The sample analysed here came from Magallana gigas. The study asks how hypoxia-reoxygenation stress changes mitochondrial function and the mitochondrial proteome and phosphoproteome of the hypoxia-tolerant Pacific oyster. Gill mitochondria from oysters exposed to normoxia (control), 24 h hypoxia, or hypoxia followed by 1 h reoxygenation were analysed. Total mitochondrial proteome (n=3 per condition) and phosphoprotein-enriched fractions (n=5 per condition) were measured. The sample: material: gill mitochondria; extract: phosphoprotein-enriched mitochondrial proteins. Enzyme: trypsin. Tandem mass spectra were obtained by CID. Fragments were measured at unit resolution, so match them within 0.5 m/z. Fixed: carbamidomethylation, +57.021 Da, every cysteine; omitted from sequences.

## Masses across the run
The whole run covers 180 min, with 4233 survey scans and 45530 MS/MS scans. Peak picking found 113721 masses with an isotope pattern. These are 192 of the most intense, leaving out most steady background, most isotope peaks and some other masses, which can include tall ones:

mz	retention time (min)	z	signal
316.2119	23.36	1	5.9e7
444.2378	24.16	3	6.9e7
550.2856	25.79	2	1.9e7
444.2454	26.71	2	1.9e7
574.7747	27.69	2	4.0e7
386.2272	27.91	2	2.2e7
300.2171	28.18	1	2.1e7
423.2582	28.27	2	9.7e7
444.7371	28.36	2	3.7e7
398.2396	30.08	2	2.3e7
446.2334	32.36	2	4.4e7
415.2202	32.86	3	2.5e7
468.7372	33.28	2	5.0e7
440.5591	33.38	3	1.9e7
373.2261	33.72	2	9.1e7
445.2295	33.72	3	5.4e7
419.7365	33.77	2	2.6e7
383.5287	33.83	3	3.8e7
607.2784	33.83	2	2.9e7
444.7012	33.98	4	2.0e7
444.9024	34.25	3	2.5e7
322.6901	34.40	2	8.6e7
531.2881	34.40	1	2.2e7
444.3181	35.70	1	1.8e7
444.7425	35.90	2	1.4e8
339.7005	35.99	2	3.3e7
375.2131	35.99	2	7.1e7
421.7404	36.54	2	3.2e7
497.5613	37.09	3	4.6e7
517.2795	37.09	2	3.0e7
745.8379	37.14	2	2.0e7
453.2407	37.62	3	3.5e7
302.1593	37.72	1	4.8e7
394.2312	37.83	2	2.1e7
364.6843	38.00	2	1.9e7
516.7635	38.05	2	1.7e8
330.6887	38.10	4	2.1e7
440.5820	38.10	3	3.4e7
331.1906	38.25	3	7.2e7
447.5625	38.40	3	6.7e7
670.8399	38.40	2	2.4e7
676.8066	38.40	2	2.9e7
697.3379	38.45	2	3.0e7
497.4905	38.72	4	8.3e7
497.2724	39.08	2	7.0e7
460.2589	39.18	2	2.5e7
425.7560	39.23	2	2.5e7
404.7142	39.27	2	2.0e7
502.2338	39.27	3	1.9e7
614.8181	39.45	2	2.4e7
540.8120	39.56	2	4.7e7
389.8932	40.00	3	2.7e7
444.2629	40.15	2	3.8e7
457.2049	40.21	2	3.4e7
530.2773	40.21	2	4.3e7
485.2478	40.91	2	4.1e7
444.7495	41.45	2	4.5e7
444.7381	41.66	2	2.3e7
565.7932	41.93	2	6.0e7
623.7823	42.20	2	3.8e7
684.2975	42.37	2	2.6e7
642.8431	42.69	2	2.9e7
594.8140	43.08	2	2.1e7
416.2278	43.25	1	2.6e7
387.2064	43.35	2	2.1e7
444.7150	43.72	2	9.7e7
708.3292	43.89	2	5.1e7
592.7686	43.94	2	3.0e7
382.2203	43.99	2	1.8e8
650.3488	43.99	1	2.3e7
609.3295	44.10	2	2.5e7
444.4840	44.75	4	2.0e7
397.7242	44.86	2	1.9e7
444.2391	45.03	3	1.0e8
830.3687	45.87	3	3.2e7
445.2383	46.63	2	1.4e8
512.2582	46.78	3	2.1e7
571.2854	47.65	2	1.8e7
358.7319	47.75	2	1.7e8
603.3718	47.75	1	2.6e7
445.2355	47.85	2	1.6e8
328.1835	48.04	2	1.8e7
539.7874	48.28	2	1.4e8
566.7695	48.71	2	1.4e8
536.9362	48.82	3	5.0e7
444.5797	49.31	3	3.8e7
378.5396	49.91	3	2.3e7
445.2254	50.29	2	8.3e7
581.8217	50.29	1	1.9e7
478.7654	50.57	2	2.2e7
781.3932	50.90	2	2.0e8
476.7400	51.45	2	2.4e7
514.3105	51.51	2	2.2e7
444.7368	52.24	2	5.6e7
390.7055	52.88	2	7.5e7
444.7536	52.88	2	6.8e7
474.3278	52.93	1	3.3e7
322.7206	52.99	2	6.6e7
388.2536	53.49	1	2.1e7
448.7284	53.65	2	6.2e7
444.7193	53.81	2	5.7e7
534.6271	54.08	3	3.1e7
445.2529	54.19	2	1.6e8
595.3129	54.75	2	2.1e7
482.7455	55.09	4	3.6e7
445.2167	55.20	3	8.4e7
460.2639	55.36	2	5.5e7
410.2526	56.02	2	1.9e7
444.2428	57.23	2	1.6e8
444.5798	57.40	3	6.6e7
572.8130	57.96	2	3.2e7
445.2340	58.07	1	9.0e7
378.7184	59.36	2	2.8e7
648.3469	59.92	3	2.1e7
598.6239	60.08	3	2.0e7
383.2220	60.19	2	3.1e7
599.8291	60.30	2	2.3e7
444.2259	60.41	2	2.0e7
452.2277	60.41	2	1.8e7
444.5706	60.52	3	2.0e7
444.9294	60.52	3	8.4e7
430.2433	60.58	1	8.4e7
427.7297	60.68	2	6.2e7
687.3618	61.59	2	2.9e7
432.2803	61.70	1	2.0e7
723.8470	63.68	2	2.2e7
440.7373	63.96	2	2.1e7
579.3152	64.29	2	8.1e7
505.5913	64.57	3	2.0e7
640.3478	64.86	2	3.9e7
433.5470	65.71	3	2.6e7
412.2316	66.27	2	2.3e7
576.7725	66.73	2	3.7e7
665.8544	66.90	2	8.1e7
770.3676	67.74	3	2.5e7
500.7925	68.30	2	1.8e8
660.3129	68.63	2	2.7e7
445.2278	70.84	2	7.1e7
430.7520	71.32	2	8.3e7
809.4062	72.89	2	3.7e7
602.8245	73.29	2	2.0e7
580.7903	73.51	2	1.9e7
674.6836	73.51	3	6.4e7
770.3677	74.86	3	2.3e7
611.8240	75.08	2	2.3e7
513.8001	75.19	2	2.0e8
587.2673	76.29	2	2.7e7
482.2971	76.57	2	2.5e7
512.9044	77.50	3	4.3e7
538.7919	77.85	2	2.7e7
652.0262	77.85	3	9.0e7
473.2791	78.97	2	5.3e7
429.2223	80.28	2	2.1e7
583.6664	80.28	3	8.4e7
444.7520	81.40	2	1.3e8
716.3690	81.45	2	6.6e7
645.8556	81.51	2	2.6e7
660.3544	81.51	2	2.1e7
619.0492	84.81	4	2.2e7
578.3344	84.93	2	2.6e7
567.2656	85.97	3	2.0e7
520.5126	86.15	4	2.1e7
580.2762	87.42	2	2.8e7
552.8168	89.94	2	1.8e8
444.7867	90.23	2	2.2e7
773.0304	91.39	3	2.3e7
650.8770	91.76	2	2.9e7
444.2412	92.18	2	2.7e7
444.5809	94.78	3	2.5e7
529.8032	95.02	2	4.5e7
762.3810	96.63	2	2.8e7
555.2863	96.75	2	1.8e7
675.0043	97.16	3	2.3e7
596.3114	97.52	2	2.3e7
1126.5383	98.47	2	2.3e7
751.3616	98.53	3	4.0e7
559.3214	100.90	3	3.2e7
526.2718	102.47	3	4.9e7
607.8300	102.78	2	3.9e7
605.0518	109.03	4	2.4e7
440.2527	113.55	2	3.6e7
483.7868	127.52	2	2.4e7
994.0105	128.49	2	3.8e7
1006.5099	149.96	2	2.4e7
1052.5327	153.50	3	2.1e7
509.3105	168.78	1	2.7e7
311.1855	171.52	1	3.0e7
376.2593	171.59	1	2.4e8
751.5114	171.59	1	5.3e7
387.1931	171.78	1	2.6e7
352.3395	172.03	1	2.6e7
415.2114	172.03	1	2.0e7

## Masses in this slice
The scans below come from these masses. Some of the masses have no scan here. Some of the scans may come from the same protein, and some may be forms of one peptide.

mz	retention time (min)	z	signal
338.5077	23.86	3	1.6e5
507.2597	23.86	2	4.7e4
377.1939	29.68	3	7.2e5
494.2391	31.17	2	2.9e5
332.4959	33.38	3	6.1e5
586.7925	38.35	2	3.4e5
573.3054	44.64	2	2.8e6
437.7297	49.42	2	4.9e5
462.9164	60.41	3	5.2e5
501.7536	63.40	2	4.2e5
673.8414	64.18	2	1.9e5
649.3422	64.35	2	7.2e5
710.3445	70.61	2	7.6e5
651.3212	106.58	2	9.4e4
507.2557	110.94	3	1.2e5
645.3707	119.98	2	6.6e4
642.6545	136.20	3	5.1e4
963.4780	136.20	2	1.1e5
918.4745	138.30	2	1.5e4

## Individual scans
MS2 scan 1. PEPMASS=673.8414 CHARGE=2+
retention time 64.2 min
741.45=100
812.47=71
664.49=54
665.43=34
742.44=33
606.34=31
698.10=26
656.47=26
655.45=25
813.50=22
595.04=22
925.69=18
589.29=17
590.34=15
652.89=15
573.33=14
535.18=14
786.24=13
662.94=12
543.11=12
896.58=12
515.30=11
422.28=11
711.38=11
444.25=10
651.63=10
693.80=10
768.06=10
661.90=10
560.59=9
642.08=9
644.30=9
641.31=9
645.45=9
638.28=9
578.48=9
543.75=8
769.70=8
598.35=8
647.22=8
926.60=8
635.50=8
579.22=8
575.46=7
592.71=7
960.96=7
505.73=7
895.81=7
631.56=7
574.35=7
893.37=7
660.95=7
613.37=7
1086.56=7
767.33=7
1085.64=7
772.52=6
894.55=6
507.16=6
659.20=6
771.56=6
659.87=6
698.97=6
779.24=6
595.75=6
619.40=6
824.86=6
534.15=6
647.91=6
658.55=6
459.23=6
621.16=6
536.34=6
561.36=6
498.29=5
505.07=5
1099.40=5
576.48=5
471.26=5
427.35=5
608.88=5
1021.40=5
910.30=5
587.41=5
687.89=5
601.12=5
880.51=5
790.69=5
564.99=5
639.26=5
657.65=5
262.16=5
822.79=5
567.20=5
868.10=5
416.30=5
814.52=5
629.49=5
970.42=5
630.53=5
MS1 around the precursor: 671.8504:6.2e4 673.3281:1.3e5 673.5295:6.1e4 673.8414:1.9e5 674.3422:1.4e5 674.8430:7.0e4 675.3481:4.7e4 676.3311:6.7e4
What each peak is: 741.45: y7 | 812.47: y8 | 664.49: precursor-H2O^2 | 742.44: y7 iso1 | 606.34: b5 | 813.50: y8 iso1 | 925.69: y9 | 589.29: b5-NH3 | 535.18: b4 | 422.28: b3 | 644.30: y6 | 926.60: y9 iso1 | 1085.64: y10 | 536.34: b4 iso1 | 587.41: y5 | 262.16: b2 | 970.42: b9
Interpretation: FNCIAPGPIETK
ID confidence: very high, 99%

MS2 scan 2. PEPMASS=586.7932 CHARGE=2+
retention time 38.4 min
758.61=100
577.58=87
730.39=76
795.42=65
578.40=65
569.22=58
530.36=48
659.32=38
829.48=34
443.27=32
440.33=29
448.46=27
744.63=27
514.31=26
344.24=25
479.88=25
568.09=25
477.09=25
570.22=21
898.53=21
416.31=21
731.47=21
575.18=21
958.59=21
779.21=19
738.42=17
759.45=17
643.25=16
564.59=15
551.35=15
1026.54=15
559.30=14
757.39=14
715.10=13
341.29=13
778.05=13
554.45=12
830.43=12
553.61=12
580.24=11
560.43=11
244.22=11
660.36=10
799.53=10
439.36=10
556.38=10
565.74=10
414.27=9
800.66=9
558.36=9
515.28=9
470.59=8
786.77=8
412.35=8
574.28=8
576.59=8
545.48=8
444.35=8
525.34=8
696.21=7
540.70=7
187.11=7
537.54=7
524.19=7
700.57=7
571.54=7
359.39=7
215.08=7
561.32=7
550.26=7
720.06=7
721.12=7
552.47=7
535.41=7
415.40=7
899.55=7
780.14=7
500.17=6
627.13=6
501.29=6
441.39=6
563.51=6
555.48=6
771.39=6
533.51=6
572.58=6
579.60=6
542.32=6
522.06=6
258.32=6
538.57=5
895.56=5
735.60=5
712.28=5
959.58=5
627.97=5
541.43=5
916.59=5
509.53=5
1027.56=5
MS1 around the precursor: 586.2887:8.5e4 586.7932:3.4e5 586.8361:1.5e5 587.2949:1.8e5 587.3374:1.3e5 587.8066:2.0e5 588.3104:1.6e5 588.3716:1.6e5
What each peak is: 577.58: precursor-H2O^2 | 730.39: y7 | 530.36: y5 | 659.32: y6 | 829.48: y8 | 443.27: b4 | 514.31: b5 | 344.24: b3 | 479.88: y9^2 | 416.31: y4 | 731.47: y7 iso1 | 958.59: y9 | 643.25: b6 | 1026.54: b10 | 757.39: b7 | 830.43: y8 iso1 | 660.36: y6 iso1 | 515.28: b5 iso1 | 444.35: b4 iso1 | 187.11: a2 | 215.08: b2 | 959.58: y9 iso1 | 1027.56: b10 iso1
Interpretation: DVEVAENPTAK
ID confidence: very high, 99%

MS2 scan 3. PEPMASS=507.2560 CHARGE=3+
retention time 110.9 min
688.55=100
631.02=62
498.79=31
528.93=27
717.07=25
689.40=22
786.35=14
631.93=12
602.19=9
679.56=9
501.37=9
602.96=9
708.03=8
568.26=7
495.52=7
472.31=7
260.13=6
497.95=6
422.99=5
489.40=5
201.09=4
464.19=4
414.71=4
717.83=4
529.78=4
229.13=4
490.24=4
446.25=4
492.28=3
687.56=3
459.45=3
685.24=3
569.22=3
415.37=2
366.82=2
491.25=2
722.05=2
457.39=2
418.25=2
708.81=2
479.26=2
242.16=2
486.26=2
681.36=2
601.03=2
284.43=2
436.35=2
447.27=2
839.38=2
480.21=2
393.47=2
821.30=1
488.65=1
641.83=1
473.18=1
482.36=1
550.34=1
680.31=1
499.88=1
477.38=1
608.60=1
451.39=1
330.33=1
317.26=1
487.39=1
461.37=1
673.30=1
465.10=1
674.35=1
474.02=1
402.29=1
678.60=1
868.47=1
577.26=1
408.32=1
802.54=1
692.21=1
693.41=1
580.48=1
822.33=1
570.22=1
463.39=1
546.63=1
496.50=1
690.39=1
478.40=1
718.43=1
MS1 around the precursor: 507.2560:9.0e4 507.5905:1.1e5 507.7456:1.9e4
What each peak is: 688.55: y12^2 | 631.02: y11^2 | 528.93: y9^2 | 717.07: y13^2 | 602.19: y10^2 | 679.56: y12-H2O^2 | 501.37: precursor-H2O^3 | 568.26: y5 | 260.13: b3 | 464.19: b5 | 414.71: y7^2 | 446.25: b5-H2O | 687.56: b13^2 | 569.22: y5 iso1 | 465.10: b5 iso1
Interpretation: SGDGFIDFIGQVHK
ID confidence: very high, 99%

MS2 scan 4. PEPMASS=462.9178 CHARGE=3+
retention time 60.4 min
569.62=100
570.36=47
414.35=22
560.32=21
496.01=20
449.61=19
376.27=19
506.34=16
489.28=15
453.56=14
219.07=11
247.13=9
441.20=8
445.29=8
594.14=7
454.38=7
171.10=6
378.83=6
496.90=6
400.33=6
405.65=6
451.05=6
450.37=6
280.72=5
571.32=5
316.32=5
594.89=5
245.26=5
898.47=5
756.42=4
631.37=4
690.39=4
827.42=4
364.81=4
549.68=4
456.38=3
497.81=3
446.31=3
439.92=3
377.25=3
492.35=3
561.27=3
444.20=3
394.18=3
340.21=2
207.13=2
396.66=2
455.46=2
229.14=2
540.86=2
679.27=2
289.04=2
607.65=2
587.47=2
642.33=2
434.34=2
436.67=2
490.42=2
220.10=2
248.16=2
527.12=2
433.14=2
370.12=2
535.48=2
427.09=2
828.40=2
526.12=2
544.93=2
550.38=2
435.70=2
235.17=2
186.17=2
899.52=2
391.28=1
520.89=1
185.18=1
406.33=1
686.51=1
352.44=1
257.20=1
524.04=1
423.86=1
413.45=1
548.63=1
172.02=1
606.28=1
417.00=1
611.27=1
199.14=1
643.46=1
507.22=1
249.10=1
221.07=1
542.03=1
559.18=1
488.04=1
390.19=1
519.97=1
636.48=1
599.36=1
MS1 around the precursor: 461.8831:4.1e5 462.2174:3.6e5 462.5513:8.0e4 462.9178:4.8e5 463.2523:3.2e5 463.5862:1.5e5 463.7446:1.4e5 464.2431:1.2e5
What each peak is: 414.35: b4 or b8^2 | 560.32: y5 | 449.61: b9^2 | 376.27: y3 | 506.34: b10^2 | 489.28: y4 | 441.20: b9-H2O^2 or b9-NH3^2 | 378.83: b7^2 | 316.32: y6^2 | 898.47: b9 | 756.42: b7 | 631.37: y6 | 827.42: b8 | 377.25: y3 iso1 | 561.27: y5 iso1 | 490.42: y4 iso1 | 828.40: b8 iso1 | 899.52: b9 iso1
Interpretation: GKIDDNLAAISNR
ID confidence: very high, 99%

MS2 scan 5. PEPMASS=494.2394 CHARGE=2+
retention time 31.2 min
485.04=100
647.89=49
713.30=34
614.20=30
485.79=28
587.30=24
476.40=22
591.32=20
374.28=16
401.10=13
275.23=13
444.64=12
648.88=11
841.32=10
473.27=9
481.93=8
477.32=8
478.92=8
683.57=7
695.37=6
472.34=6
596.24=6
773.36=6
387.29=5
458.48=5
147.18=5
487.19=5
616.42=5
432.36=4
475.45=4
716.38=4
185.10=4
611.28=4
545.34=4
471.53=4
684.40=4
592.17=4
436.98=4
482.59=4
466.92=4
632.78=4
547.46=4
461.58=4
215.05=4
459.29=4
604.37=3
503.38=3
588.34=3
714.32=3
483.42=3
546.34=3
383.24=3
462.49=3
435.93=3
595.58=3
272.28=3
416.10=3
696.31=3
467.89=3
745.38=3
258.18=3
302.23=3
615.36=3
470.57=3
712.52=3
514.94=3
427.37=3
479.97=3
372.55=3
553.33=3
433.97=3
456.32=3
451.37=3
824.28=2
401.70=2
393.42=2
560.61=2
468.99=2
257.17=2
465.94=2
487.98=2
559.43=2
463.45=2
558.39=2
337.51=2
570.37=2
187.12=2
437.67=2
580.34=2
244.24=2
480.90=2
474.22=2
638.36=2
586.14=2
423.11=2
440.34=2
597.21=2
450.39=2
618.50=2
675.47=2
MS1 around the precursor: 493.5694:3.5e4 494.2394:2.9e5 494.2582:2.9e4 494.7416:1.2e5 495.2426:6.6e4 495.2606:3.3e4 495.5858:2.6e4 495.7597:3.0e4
What each peak is: 485.04: precursor-H2O^2 | 713.30: b7 | 614.20: b6 | 587.30: y5 | 374.28: y3 | 401.10: b4 | 275.23: y2 | 444.64: y8^2 | 841.32: b8 | 473.27: y4 | 596.24: b6-H2O | 773.36: y7 | 147.18: y1 | 716.38: y6 | 215.05: b2 | 588.34: y5 iso1 | 714.32: b7 iso1 | 615.36: b6 iso1 | 824.28: b8-NH3 | 257.17: y2-H2O | 187.12: a2 | 474.22: y4 iso1
Interpretation: (ac)-GDGENVVQK
ID confidence: very high, 99%

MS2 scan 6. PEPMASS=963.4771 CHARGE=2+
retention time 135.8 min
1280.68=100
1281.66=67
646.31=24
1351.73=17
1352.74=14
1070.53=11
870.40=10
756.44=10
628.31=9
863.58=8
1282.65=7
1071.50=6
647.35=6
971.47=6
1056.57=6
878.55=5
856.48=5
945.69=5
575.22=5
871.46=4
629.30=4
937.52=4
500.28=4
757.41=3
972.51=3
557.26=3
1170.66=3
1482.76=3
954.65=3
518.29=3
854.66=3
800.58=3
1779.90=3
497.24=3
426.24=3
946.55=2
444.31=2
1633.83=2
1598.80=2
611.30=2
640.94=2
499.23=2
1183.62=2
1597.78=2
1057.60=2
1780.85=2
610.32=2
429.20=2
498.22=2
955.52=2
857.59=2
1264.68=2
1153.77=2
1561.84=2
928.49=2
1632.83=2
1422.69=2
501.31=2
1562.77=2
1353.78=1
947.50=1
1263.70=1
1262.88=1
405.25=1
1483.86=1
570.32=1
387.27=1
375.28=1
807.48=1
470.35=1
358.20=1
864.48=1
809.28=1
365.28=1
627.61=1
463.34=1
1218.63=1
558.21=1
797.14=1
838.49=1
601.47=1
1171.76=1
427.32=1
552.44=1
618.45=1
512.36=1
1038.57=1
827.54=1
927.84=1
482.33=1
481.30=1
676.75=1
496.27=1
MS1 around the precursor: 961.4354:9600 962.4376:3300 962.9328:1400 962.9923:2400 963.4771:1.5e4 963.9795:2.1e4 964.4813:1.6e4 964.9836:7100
What each peak is: 1280.68: y11 | 1281.66: y11 iso1 | 646.31: b6 | 1351.73: y12 | 1352.74: y12 iso1 | 1070.53: y9 | 870.40: y7 | 756.44: y6 | 628.31: b6-H2O | 863.58: y15^2 | 1071.50: y9 iso1 | 647.35: b6 iso1 | 971.47: y8 | 1056.57: b10 | 856.48: b8 | 575.22: b5 | 871.46: y7 iso1 | 937.52: b9-H2O | 757.41: y6 iso1 | 972.51: y8 iso1 | 557.26: b5-H2O | 1170.66: b11 | 1482.76: y13 | 1779.90: b16 | 426.24: b4-H2O | 444.31: b4 | 1598.80: y14 iso1 | 640.94: y11^2 | 1183.62: y10 | 1597.78: y14 | 1057.60: b10 iso1 | 1780.85: b16 iso1 | 857.59: b8 iso1 | 1632.83: b15 | 1483.86: y13 iso1 | 365.28: y3 | 1171.76: b11 iso1 | 496.27: y4
Interpretation: SLQDMAPIVTNPYMAFK
ID confidence: very high, 99%

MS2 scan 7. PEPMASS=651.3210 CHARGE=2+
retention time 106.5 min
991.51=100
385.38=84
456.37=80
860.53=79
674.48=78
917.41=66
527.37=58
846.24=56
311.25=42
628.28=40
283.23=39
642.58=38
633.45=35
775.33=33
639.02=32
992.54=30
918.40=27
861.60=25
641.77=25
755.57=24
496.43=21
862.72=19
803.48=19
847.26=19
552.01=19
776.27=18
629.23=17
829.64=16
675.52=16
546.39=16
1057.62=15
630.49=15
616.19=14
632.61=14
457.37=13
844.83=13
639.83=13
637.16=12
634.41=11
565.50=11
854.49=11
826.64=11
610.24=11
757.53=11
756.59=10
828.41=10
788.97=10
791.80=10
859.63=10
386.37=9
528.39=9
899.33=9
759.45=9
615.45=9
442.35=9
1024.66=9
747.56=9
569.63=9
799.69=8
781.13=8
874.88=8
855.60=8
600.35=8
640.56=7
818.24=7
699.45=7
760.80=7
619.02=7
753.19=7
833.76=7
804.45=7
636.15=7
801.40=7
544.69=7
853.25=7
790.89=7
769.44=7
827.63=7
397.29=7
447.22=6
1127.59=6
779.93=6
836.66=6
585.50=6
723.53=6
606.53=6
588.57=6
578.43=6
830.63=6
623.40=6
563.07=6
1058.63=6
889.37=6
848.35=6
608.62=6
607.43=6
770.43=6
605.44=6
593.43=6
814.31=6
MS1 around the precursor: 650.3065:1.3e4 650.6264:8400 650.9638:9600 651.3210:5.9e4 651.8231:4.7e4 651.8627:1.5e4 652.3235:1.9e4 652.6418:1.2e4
What each peak is: 991.51: y9 | 385.38: y3 | 456.37: y4 | 860.53: y8 | 674.48: y6 | 917.41: b8 | 527.37: y5 | 846.24: b7 | 311.25: b2 | 628.28: b5 | 283.23: a2 | 642.58: precursor-H2O^2 | 775.33: b6 | 992.54: y9 iso1 | 918.40: b8 iso1 | 861.60: y8 iso1 | 496.43: y9^2 | 803.48: y7 | 847.26: b7 iso1 | 776.27: b6 iso1 | 629.23: b5 iso1 | 675.52: y6 iso1 | 457.37: y4 iso1 | 610.24: b5-H2O | 828.41: b7-H2O | 386.37: y3 iso1 | 528.39: y5 iso1 | 899.33: b8-H2O | 442.35: b3 | 804.45: y7 iso1 | 1127.59: b10
Interpretation: YFMGEFAAPLR
ID confidence: very high, 99%

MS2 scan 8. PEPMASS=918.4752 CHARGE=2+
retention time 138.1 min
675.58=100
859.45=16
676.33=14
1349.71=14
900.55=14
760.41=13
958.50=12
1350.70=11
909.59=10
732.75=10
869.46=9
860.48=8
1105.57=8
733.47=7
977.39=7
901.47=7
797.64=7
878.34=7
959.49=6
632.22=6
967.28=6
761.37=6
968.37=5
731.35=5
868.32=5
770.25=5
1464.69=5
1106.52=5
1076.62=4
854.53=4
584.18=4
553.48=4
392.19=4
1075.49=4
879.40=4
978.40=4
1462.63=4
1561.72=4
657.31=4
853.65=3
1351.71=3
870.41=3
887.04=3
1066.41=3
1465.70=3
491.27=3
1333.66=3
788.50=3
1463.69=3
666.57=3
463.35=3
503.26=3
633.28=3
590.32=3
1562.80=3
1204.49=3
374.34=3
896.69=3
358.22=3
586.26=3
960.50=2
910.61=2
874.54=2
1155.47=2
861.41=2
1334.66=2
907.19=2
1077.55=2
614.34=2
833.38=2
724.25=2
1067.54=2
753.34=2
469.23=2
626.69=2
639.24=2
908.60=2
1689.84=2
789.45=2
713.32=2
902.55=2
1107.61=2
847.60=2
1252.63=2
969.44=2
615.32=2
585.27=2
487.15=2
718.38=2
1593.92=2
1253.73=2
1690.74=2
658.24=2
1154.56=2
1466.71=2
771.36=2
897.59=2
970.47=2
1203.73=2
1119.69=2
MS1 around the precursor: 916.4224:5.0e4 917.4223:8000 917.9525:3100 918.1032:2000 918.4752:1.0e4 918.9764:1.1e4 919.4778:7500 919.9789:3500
What each peak is: 675.58: y11^2 | 859.45: y7 | 1349.71: y11 | 760.41: y6 | 958.50: y8 | 1350.70: y11 iso1 | 909.59: precursor-H2O^2 | 732.75: y12^2 | 860.48: y7 iso1 | 1105.57: y9 | 977.39: b8 | 878.34: b7 | 632.22: y5 | 761.37: y6 iso1 | 731.35: b6 | 1464.69: y12 | 1106.52: y9 iso1 | 1076.62: b9 | 584.18: b5 | 879.40: b7 iso1 | 978.40: b8 iso1 | 1462.63: b12 | 1561.72: b13 | 1465.70: y12 iso1 | 1333.66: b11 | 1463.69: b12 iso1 | 503.26: y4 | 633.28: y5 iso1 | 1562.80: b13 iso1 | 1204.49: b10 | 374.34: y3 | 1334.66: b11 iso1 | 1077.55: b9 iso1 | 614.34: y5-H2O | 469.23: b4-H2O | 713.32: b6-H2O | 585.27: b5 iso1 | 487.15: b4
Interpretation: (ac)-SIEDPFFVVKEEVQK
ID confidence: very high, 99%

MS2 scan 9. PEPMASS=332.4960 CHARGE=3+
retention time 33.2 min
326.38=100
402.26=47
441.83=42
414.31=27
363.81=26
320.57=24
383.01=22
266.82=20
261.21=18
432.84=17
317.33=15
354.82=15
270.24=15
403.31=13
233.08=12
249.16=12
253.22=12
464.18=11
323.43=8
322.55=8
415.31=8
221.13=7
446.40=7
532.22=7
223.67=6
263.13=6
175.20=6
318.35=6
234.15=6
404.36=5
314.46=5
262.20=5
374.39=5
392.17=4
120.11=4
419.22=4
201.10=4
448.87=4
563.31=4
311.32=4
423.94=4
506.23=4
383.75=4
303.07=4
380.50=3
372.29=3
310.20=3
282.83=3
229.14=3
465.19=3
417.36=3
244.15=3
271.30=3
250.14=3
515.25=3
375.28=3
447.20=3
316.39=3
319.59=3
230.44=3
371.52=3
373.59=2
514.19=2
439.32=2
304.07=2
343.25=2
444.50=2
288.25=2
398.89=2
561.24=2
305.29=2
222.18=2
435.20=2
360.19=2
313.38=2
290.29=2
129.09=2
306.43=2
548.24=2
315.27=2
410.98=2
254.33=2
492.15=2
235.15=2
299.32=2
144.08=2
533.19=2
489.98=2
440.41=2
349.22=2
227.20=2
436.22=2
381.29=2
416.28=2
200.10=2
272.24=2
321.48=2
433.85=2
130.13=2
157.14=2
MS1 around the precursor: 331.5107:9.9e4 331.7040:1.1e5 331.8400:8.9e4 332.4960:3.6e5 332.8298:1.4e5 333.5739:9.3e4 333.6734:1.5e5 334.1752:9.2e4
What each peak is: 326.38: precursor-H2O^3 | 402.26: b6-H2O^2 | 441.83: y6^2 | 363.81: y5^2 | 266.82: b4^2 | 432.84: y6-H2O^2 | 354.82: y5-H2O^2 | 270.24: b2 | 253.22: b2-NH3 | 464.18: y3 | 532.22: b4 | 175.20: y1 | 120.11: imm. F | 465.19: y3 iso1 | 533.19: b4 iso1
Interpretation: IRFDECR
ID confidence: very high, 98%

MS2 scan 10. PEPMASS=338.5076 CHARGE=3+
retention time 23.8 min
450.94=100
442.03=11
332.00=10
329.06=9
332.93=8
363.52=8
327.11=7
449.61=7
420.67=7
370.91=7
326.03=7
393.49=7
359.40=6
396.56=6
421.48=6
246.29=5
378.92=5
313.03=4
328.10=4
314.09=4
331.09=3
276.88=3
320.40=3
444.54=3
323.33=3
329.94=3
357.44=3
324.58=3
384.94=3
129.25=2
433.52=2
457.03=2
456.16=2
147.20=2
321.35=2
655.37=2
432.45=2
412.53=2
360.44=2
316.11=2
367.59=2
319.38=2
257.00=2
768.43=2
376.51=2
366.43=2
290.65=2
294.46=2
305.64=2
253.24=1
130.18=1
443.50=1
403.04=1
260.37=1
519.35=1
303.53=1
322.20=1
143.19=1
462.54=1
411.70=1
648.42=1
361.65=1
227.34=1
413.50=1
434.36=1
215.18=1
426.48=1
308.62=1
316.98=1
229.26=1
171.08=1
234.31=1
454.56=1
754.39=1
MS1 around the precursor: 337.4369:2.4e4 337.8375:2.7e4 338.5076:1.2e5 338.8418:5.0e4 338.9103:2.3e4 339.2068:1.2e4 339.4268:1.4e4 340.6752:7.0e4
What each peak is: 450.94: y7^2 | 442.03: y7-H2O^2 or y7-NH3^2 | 359.40: y3 | 246.29: y2 | 147.20: y1 | 655.37: b5 | 360.44: y3 iso1
Interpretation: LDHECIVK
ID confidence: very high, 99%

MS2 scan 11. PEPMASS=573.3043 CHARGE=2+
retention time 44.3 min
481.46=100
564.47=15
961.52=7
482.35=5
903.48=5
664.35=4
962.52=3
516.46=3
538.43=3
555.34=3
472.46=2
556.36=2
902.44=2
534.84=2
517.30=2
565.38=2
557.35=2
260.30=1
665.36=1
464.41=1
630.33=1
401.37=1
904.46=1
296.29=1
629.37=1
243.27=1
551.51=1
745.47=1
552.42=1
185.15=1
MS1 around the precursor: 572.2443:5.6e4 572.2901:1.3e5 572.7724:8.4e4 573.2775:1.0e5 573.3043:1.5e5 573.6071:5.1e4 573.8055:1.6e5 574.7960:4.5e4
What each peak is: 481.46: y9^2 | 564.47: precursor-H2O^2 | 961.52: y9 | 664.35: y6 | 962.52: y9 iso1 | 665.36: y6 iso1
Interpretation: IAPTVSSDDIK
ID confidence: high, 90%

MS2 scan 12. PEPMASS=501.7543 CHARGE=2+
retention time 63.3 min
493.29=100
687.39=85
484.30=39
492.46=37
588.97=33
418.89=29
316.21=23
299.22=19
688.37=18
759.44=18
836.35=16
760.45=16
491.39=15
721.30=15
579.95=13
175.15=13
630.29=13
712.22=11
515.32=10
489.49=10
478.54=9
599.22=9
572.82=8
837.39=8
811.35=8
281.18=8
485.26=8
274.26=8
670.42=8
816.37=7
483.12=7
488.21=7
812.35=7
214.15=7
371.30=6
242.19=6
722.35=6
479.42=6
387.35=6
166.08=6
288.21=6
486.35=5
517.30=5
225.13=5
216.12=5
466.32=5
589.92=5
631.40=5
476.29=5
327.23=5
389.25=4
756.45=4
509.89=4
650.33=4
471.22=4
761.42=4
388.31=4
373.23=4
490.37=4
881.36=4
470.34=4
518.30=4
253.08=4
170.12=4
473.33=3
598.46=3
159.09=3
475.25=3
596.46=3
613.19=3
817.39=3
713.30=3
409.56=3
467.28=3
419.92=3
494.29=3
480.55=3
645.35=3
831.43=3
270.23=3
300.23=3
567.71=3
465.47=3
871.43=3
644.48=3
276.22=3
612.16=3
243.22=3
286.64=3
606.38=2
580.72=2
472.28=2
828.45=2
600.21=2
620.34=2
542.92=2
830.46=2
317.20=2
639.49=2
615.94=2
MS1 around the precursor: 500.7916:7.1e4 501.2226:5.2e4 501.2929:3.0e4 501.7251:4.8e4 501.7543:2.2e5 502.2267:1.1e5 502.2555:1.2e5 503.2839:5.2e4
What each peak is: 687.39: y6 | 492.46: precursor-H2O^2 | 316.21: b2 | 688.37: y6 iso1 | 175.15: y1 | 630.29: y5 | 712.22: b6-NH3 | 515.32: y4 | 599.22: b5-NH3 | 811.35: b7-NH3 | 274.26: y2 | 816.37: y7 | 488.21: b4 | 387.35: y3 | 288.21: a2 | 631.40: y5 iso1 | 373.23: b3 | 817.39: y7 iso1 | 713.30: b6-NH3 iso1 | 828.45: b7 | 600.21: b5-NH3 iso1
Interpretation: WEGDQLVR
ID confidence: very high, 99%

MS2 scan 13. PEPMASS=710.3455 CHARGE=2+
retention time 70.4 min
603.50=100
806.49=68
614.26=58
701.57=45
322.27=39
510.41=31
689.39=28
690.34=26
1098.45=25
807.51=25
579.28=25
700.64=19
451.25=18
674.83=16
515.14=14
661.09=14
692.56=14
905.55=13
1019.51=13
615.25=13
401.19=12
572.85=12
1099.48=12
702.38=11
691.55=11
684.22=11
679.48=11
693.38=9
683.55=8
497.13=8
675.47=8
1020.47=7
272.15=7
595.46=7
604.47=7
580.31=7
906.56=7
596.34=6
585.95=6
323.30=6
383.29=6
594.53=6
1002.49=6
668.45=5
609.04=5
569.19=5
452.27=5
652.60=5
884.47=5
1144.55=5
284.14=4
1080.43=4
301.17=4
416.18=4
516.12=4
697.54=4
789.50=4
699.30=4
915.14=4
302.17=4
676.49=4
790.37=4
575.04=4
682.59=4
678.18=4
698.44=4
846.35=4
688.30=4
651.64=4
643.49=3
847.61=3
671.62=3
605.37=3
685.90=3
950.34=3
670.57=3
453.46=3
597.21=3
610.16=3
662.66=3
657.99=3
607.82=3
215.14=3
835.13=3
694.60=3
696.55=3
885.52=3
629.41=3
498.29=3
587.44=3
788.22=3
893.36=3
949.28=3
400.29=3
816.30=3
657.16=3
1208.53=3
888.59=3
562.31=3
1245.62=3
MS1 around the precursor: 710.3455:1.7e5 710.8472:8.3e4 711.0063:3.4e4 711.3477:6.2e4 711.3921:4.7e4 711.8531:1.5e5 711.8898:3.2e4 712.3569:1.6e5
Against scan 5, this peptide measures about 432.21 Da heavier. The peaks in common include scan 5's b2, b4 and b6. Moved by the same mass, divided by the ion's charge: that scan's y1 to 579.28 (y4 here), y3 to 806.49 (y6 here), y4 to 905.55 (y7 here), y5 to 1019.51 (y8 here), y8^2 to 661.09 (y11^2 here).
What each peak is: 603.50: y10^2 | 806.49: y6 | 614.26: b6 | 701.57: precursor-H2O^2 | 322.27: y2 | 510.41: y8^2 | 689.39: y5-H2O | 1098.45: b10 | 807.51: y6 iso1 | 579.28: y4 | 451.25: y3 | 515.14: b5 | 661.09: y11^2 | 905.55: y7 | 1019.51: y8 | 615.25: b6 iso1 | 401.19: b4 | 1099.48: b10 iso1 | 497.13: b5-H2O | 1020.47: y8 iso1 | 272.15: b3 | 580.31: y4 iso1 | 906.56: y7 iso1 | 452.27: y3 iso1 | 1080.43: b10-H2O | 516.12: b5 iso1 | 789.50: y6-NH3 | 215.14: b2 | 888.59: y7-NH3 | 562.31: y4-NH3 | 1245.62: b11
Interpretation: (ac)-GDGENVVQKEFR
ID confidence: very high, 99%

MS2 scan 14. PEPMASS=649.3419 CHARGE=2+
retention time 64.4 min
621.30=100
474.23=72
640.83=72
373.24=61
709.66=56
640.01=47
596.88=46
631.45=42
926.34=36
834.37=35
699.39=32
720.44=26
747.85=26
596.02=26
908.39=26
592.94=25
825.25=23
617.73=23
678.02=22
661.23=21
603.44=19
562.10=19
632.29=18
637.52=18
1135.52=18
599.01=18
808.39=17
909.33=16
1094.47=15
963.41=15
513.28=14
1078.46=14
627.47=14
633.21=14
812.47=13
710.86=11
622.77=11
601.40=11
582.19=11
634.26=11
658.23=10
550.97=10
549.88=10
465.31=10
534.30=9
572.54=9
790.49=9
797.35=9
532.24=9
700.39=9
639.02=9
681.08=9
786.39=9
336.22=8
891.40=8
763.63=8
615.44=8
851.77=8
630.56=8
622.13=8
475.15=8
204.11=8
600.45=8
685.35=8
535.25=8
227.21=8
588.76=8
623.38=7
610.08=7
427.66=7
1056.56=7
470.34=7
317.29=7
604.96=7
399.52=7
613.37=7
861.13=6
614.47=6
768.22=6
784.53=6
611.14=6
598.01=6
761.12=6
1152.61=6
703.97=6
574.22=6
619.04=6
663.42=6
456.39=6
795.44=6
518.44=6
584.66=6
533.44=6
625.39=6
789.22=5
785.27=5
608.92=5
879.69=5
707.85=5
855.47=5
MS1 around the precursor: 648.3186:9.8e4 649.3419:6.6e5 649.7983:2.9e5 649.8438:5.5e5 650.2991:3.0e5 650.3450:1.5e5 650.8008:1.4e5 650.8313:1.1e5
What each peak is: 640.01: precursor-H2O^2 | 699.39: y7 | 1094.47: b11 | 963.41: b10-H2O | 513.28: y5 | 812.47: y8 | 582.19: b6-NH3 | 700.39: y7 iso1 | 204.11: y2 | 317.29: y3 | 768.22: b8-NH3 | 795.44: y8-NH3 | 625.39: y6-NH3 | 785.27: b8
Interpretation: DGANQLGEPVIGK
ID confidence: low, 55%

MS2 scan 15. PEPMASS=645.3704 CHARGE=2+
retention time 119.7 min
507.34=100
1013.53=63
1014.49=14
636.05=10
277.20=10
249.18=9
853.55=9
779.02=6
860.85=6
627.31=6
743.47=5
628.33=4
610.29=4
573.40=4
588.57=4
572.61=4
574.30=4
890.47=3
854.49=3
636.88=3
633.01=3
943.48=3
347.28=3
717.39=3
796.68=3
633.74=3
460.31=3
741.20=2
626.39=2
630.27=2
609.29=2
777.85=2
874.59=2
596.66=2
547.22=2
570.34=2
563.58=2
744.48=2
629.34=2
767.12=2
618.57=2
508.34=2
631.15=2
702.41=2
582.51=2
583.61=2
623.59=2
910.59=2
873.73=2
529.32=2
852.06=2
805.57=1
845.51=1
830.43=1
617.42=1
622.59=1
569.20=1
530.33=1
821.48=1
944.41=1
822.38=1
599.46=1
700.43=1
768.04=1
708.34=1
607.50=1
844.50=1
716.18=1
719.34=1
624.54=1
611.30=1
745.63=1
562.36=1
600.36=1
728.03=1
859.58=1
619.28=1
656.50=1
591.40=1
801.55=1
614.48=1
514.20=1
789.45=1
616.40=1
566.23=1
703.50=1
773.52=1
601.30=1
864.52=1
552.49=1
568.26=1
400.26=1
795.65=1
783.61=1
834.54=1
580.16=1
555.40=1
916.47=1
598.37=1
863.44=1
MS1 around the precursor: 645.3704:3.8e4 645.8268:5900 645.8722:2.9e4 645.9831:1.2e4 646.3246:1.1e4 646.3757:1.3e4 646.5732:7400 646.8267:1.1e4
What each peak is: 507.34: y9^2 | 1013.53: y9 | 1014.49: y9 iso1 | 277.20: b2 | 249.18: a2 | 573.40: y5 | 943.48: b8 | 347.28: y3 | 717.39: b6 | 460.31: y4 | 944.41: b8 iso1
Interpretation: LYPDVELLSLK
ID confidence: very high, 99%

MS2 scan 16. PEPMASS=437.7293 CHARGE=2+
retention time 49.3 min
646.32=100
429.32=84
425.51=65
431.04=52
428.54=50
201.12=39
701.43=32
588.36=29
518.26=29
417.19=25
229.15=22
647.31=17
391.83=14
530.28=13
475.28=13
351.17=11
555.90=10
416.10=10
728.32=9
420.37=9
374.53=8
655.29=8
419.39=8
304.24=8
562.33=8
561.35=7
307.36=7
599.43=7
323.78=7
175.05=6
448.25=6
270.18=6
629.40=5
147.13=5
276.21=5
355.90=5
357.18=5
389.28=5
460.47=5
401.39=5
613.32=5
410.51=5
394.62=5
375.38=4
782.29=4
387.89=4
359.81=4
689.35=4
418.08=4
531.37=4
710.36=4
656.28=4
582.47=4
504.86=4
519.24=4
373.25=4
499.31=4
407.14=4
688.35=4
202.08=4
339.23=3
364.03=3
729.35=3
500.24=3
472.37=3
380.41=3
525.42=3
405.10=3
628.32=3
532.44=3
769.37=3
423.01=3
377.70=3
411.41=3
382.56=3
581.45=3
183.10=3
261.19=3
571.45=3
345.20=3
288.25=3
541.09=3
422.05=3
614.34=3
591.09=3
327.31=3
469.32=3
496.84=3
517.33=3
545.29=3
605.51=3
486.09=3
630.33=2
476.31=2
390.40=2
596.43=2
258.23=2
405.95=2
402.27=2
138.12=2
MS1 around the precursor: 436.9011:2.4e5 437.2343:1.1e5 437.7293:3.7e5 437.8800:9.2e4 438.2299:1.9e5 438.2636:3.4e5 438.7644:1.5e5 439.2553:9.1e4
What each peak is: 646.32: y5 | 428.54: precursor-H2O^2 | 201.12: a2 | 518.26: y4 | 229.15: b2 | 647.31: y5 iso1 | 728.32: b6 | 599.43: b5 | 147.13: y1 | 276.21: y2 | 357.18: b3 | 389.28: y3 | 710.36: b6-H2O | 519.24: y4 iso1 | 339.23: b3-H2O | 729.35: b6 iso1 | 628.32: y5-H2O
Interpretation: DLQELEK
ID confidence: high, 85%

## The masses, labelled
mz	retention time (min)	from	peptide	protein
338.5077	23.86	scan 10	LDHECIVK	Tyrosine-protein kinase (A0A8W8IY10)
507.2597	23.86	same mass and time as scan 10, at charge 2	LDHECIVK	Tyrosine-protein kinase (A0A8W8IY10)
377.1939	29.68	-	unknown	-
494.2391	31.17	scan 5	(ac)-GDGENVVQK	NADH dehydrogenase [ubiquinone] 1 beta subcomplex subunit 10 (A0A8W8MTE9)
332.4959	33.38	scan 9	IRFDECR	NADH dehydrogenase [ubiquinone] 1 beta subcomplex subunit 10 (A0A8W8MTE9)
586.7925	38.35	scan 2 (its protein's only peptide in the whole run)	DVEVAENPTAK	Uncharacterized protein (K1PSG4) (rests on one peptide)
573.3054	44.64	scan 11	IAPTVSSDDIK	a variant or close relative of Mitochondria-eating protein C-terminal domain-containing protein (A0A8W8KSA7)
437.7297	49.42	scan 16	DLQELEK	-
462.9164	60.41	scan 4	GKIDDNLAAISNR	adenylate kinase (A0A8W8KNB0)
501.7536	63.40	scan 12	WEGDQLVR	NADH dehydrogenase [ubiquinone] 1 alpha subcomplex subunit 9, mitochondrial (A0A8W8N6W0)
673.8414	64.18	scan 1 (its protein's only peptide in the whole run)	FNCIAPGPIETK	2,4-dienoyl-CoA reductase, mitochondrial (A0A8W8K5N2) (rests on one peptide)
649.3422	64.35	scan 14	DGANQLGEPVIGK (uncertain)	protein-tyrosine-phosphatase (A0A8W8NZ04), if the peptide is right
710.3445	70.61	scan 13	(ac)-GDGENVVQKEFR	NADH dehydrogenase [ubiquinone] 1 beta subcomplex subunit 10 (A0A8W8MTE9)
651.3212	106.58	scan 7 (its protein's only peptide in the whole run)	YFMGEFAAPLR	TIR domain-containing protein (A0A8W8JYN3) (rests on one peptide)
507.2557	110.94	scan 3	SGDGFIDFIGQVHK	protein-tyrosine-phosphatase (A0A8W8NZ04)
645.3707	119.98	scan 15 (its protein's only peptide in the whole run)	LYPDVELLSLK	Uncharacterized protein (A0A8W8JBM2) (rests on one peptide)
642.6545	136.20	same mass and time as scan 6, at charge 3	SLQDMAPIVTNPYMAFK	NADH dehydrogenase [ubiquinone] 1 alpha subcomplex subunit 9, mitochondrial (A0A8W8N6W0)
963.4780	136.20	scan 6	SLQDMAPIVTNPYMAFK	NADH dehydrogenase [ubiquinone] 1 alpha subcomplex subunit 9, mitochondrial (A0A8W8N6W0)
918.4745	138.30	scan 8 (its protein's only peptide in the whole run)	(ac)-SIEDPFFVVKEEVQK	Syntaxin-6 (K1QZP6) (rests on one peptide)

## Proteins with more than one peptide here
- Scans 5, 9 and 13: 3 peptides of NADH dehydrogenase [ubiquinone] 1 beta subcomplex subunit 10 (A0A8W8MTE9, Magallana gigas). These scans cover residues 2-13 and 104-110 of its 176 residues.
- Scans 6 and 12: 2 peptides of NADH dehydrogenase [ubiquinone] 1 alpha subcomplex subunit 9, mitochondrial (A0A8W8N6W0, Magallana gigas). These scans cover residues 195-202 and 357-373 of its 394 residues.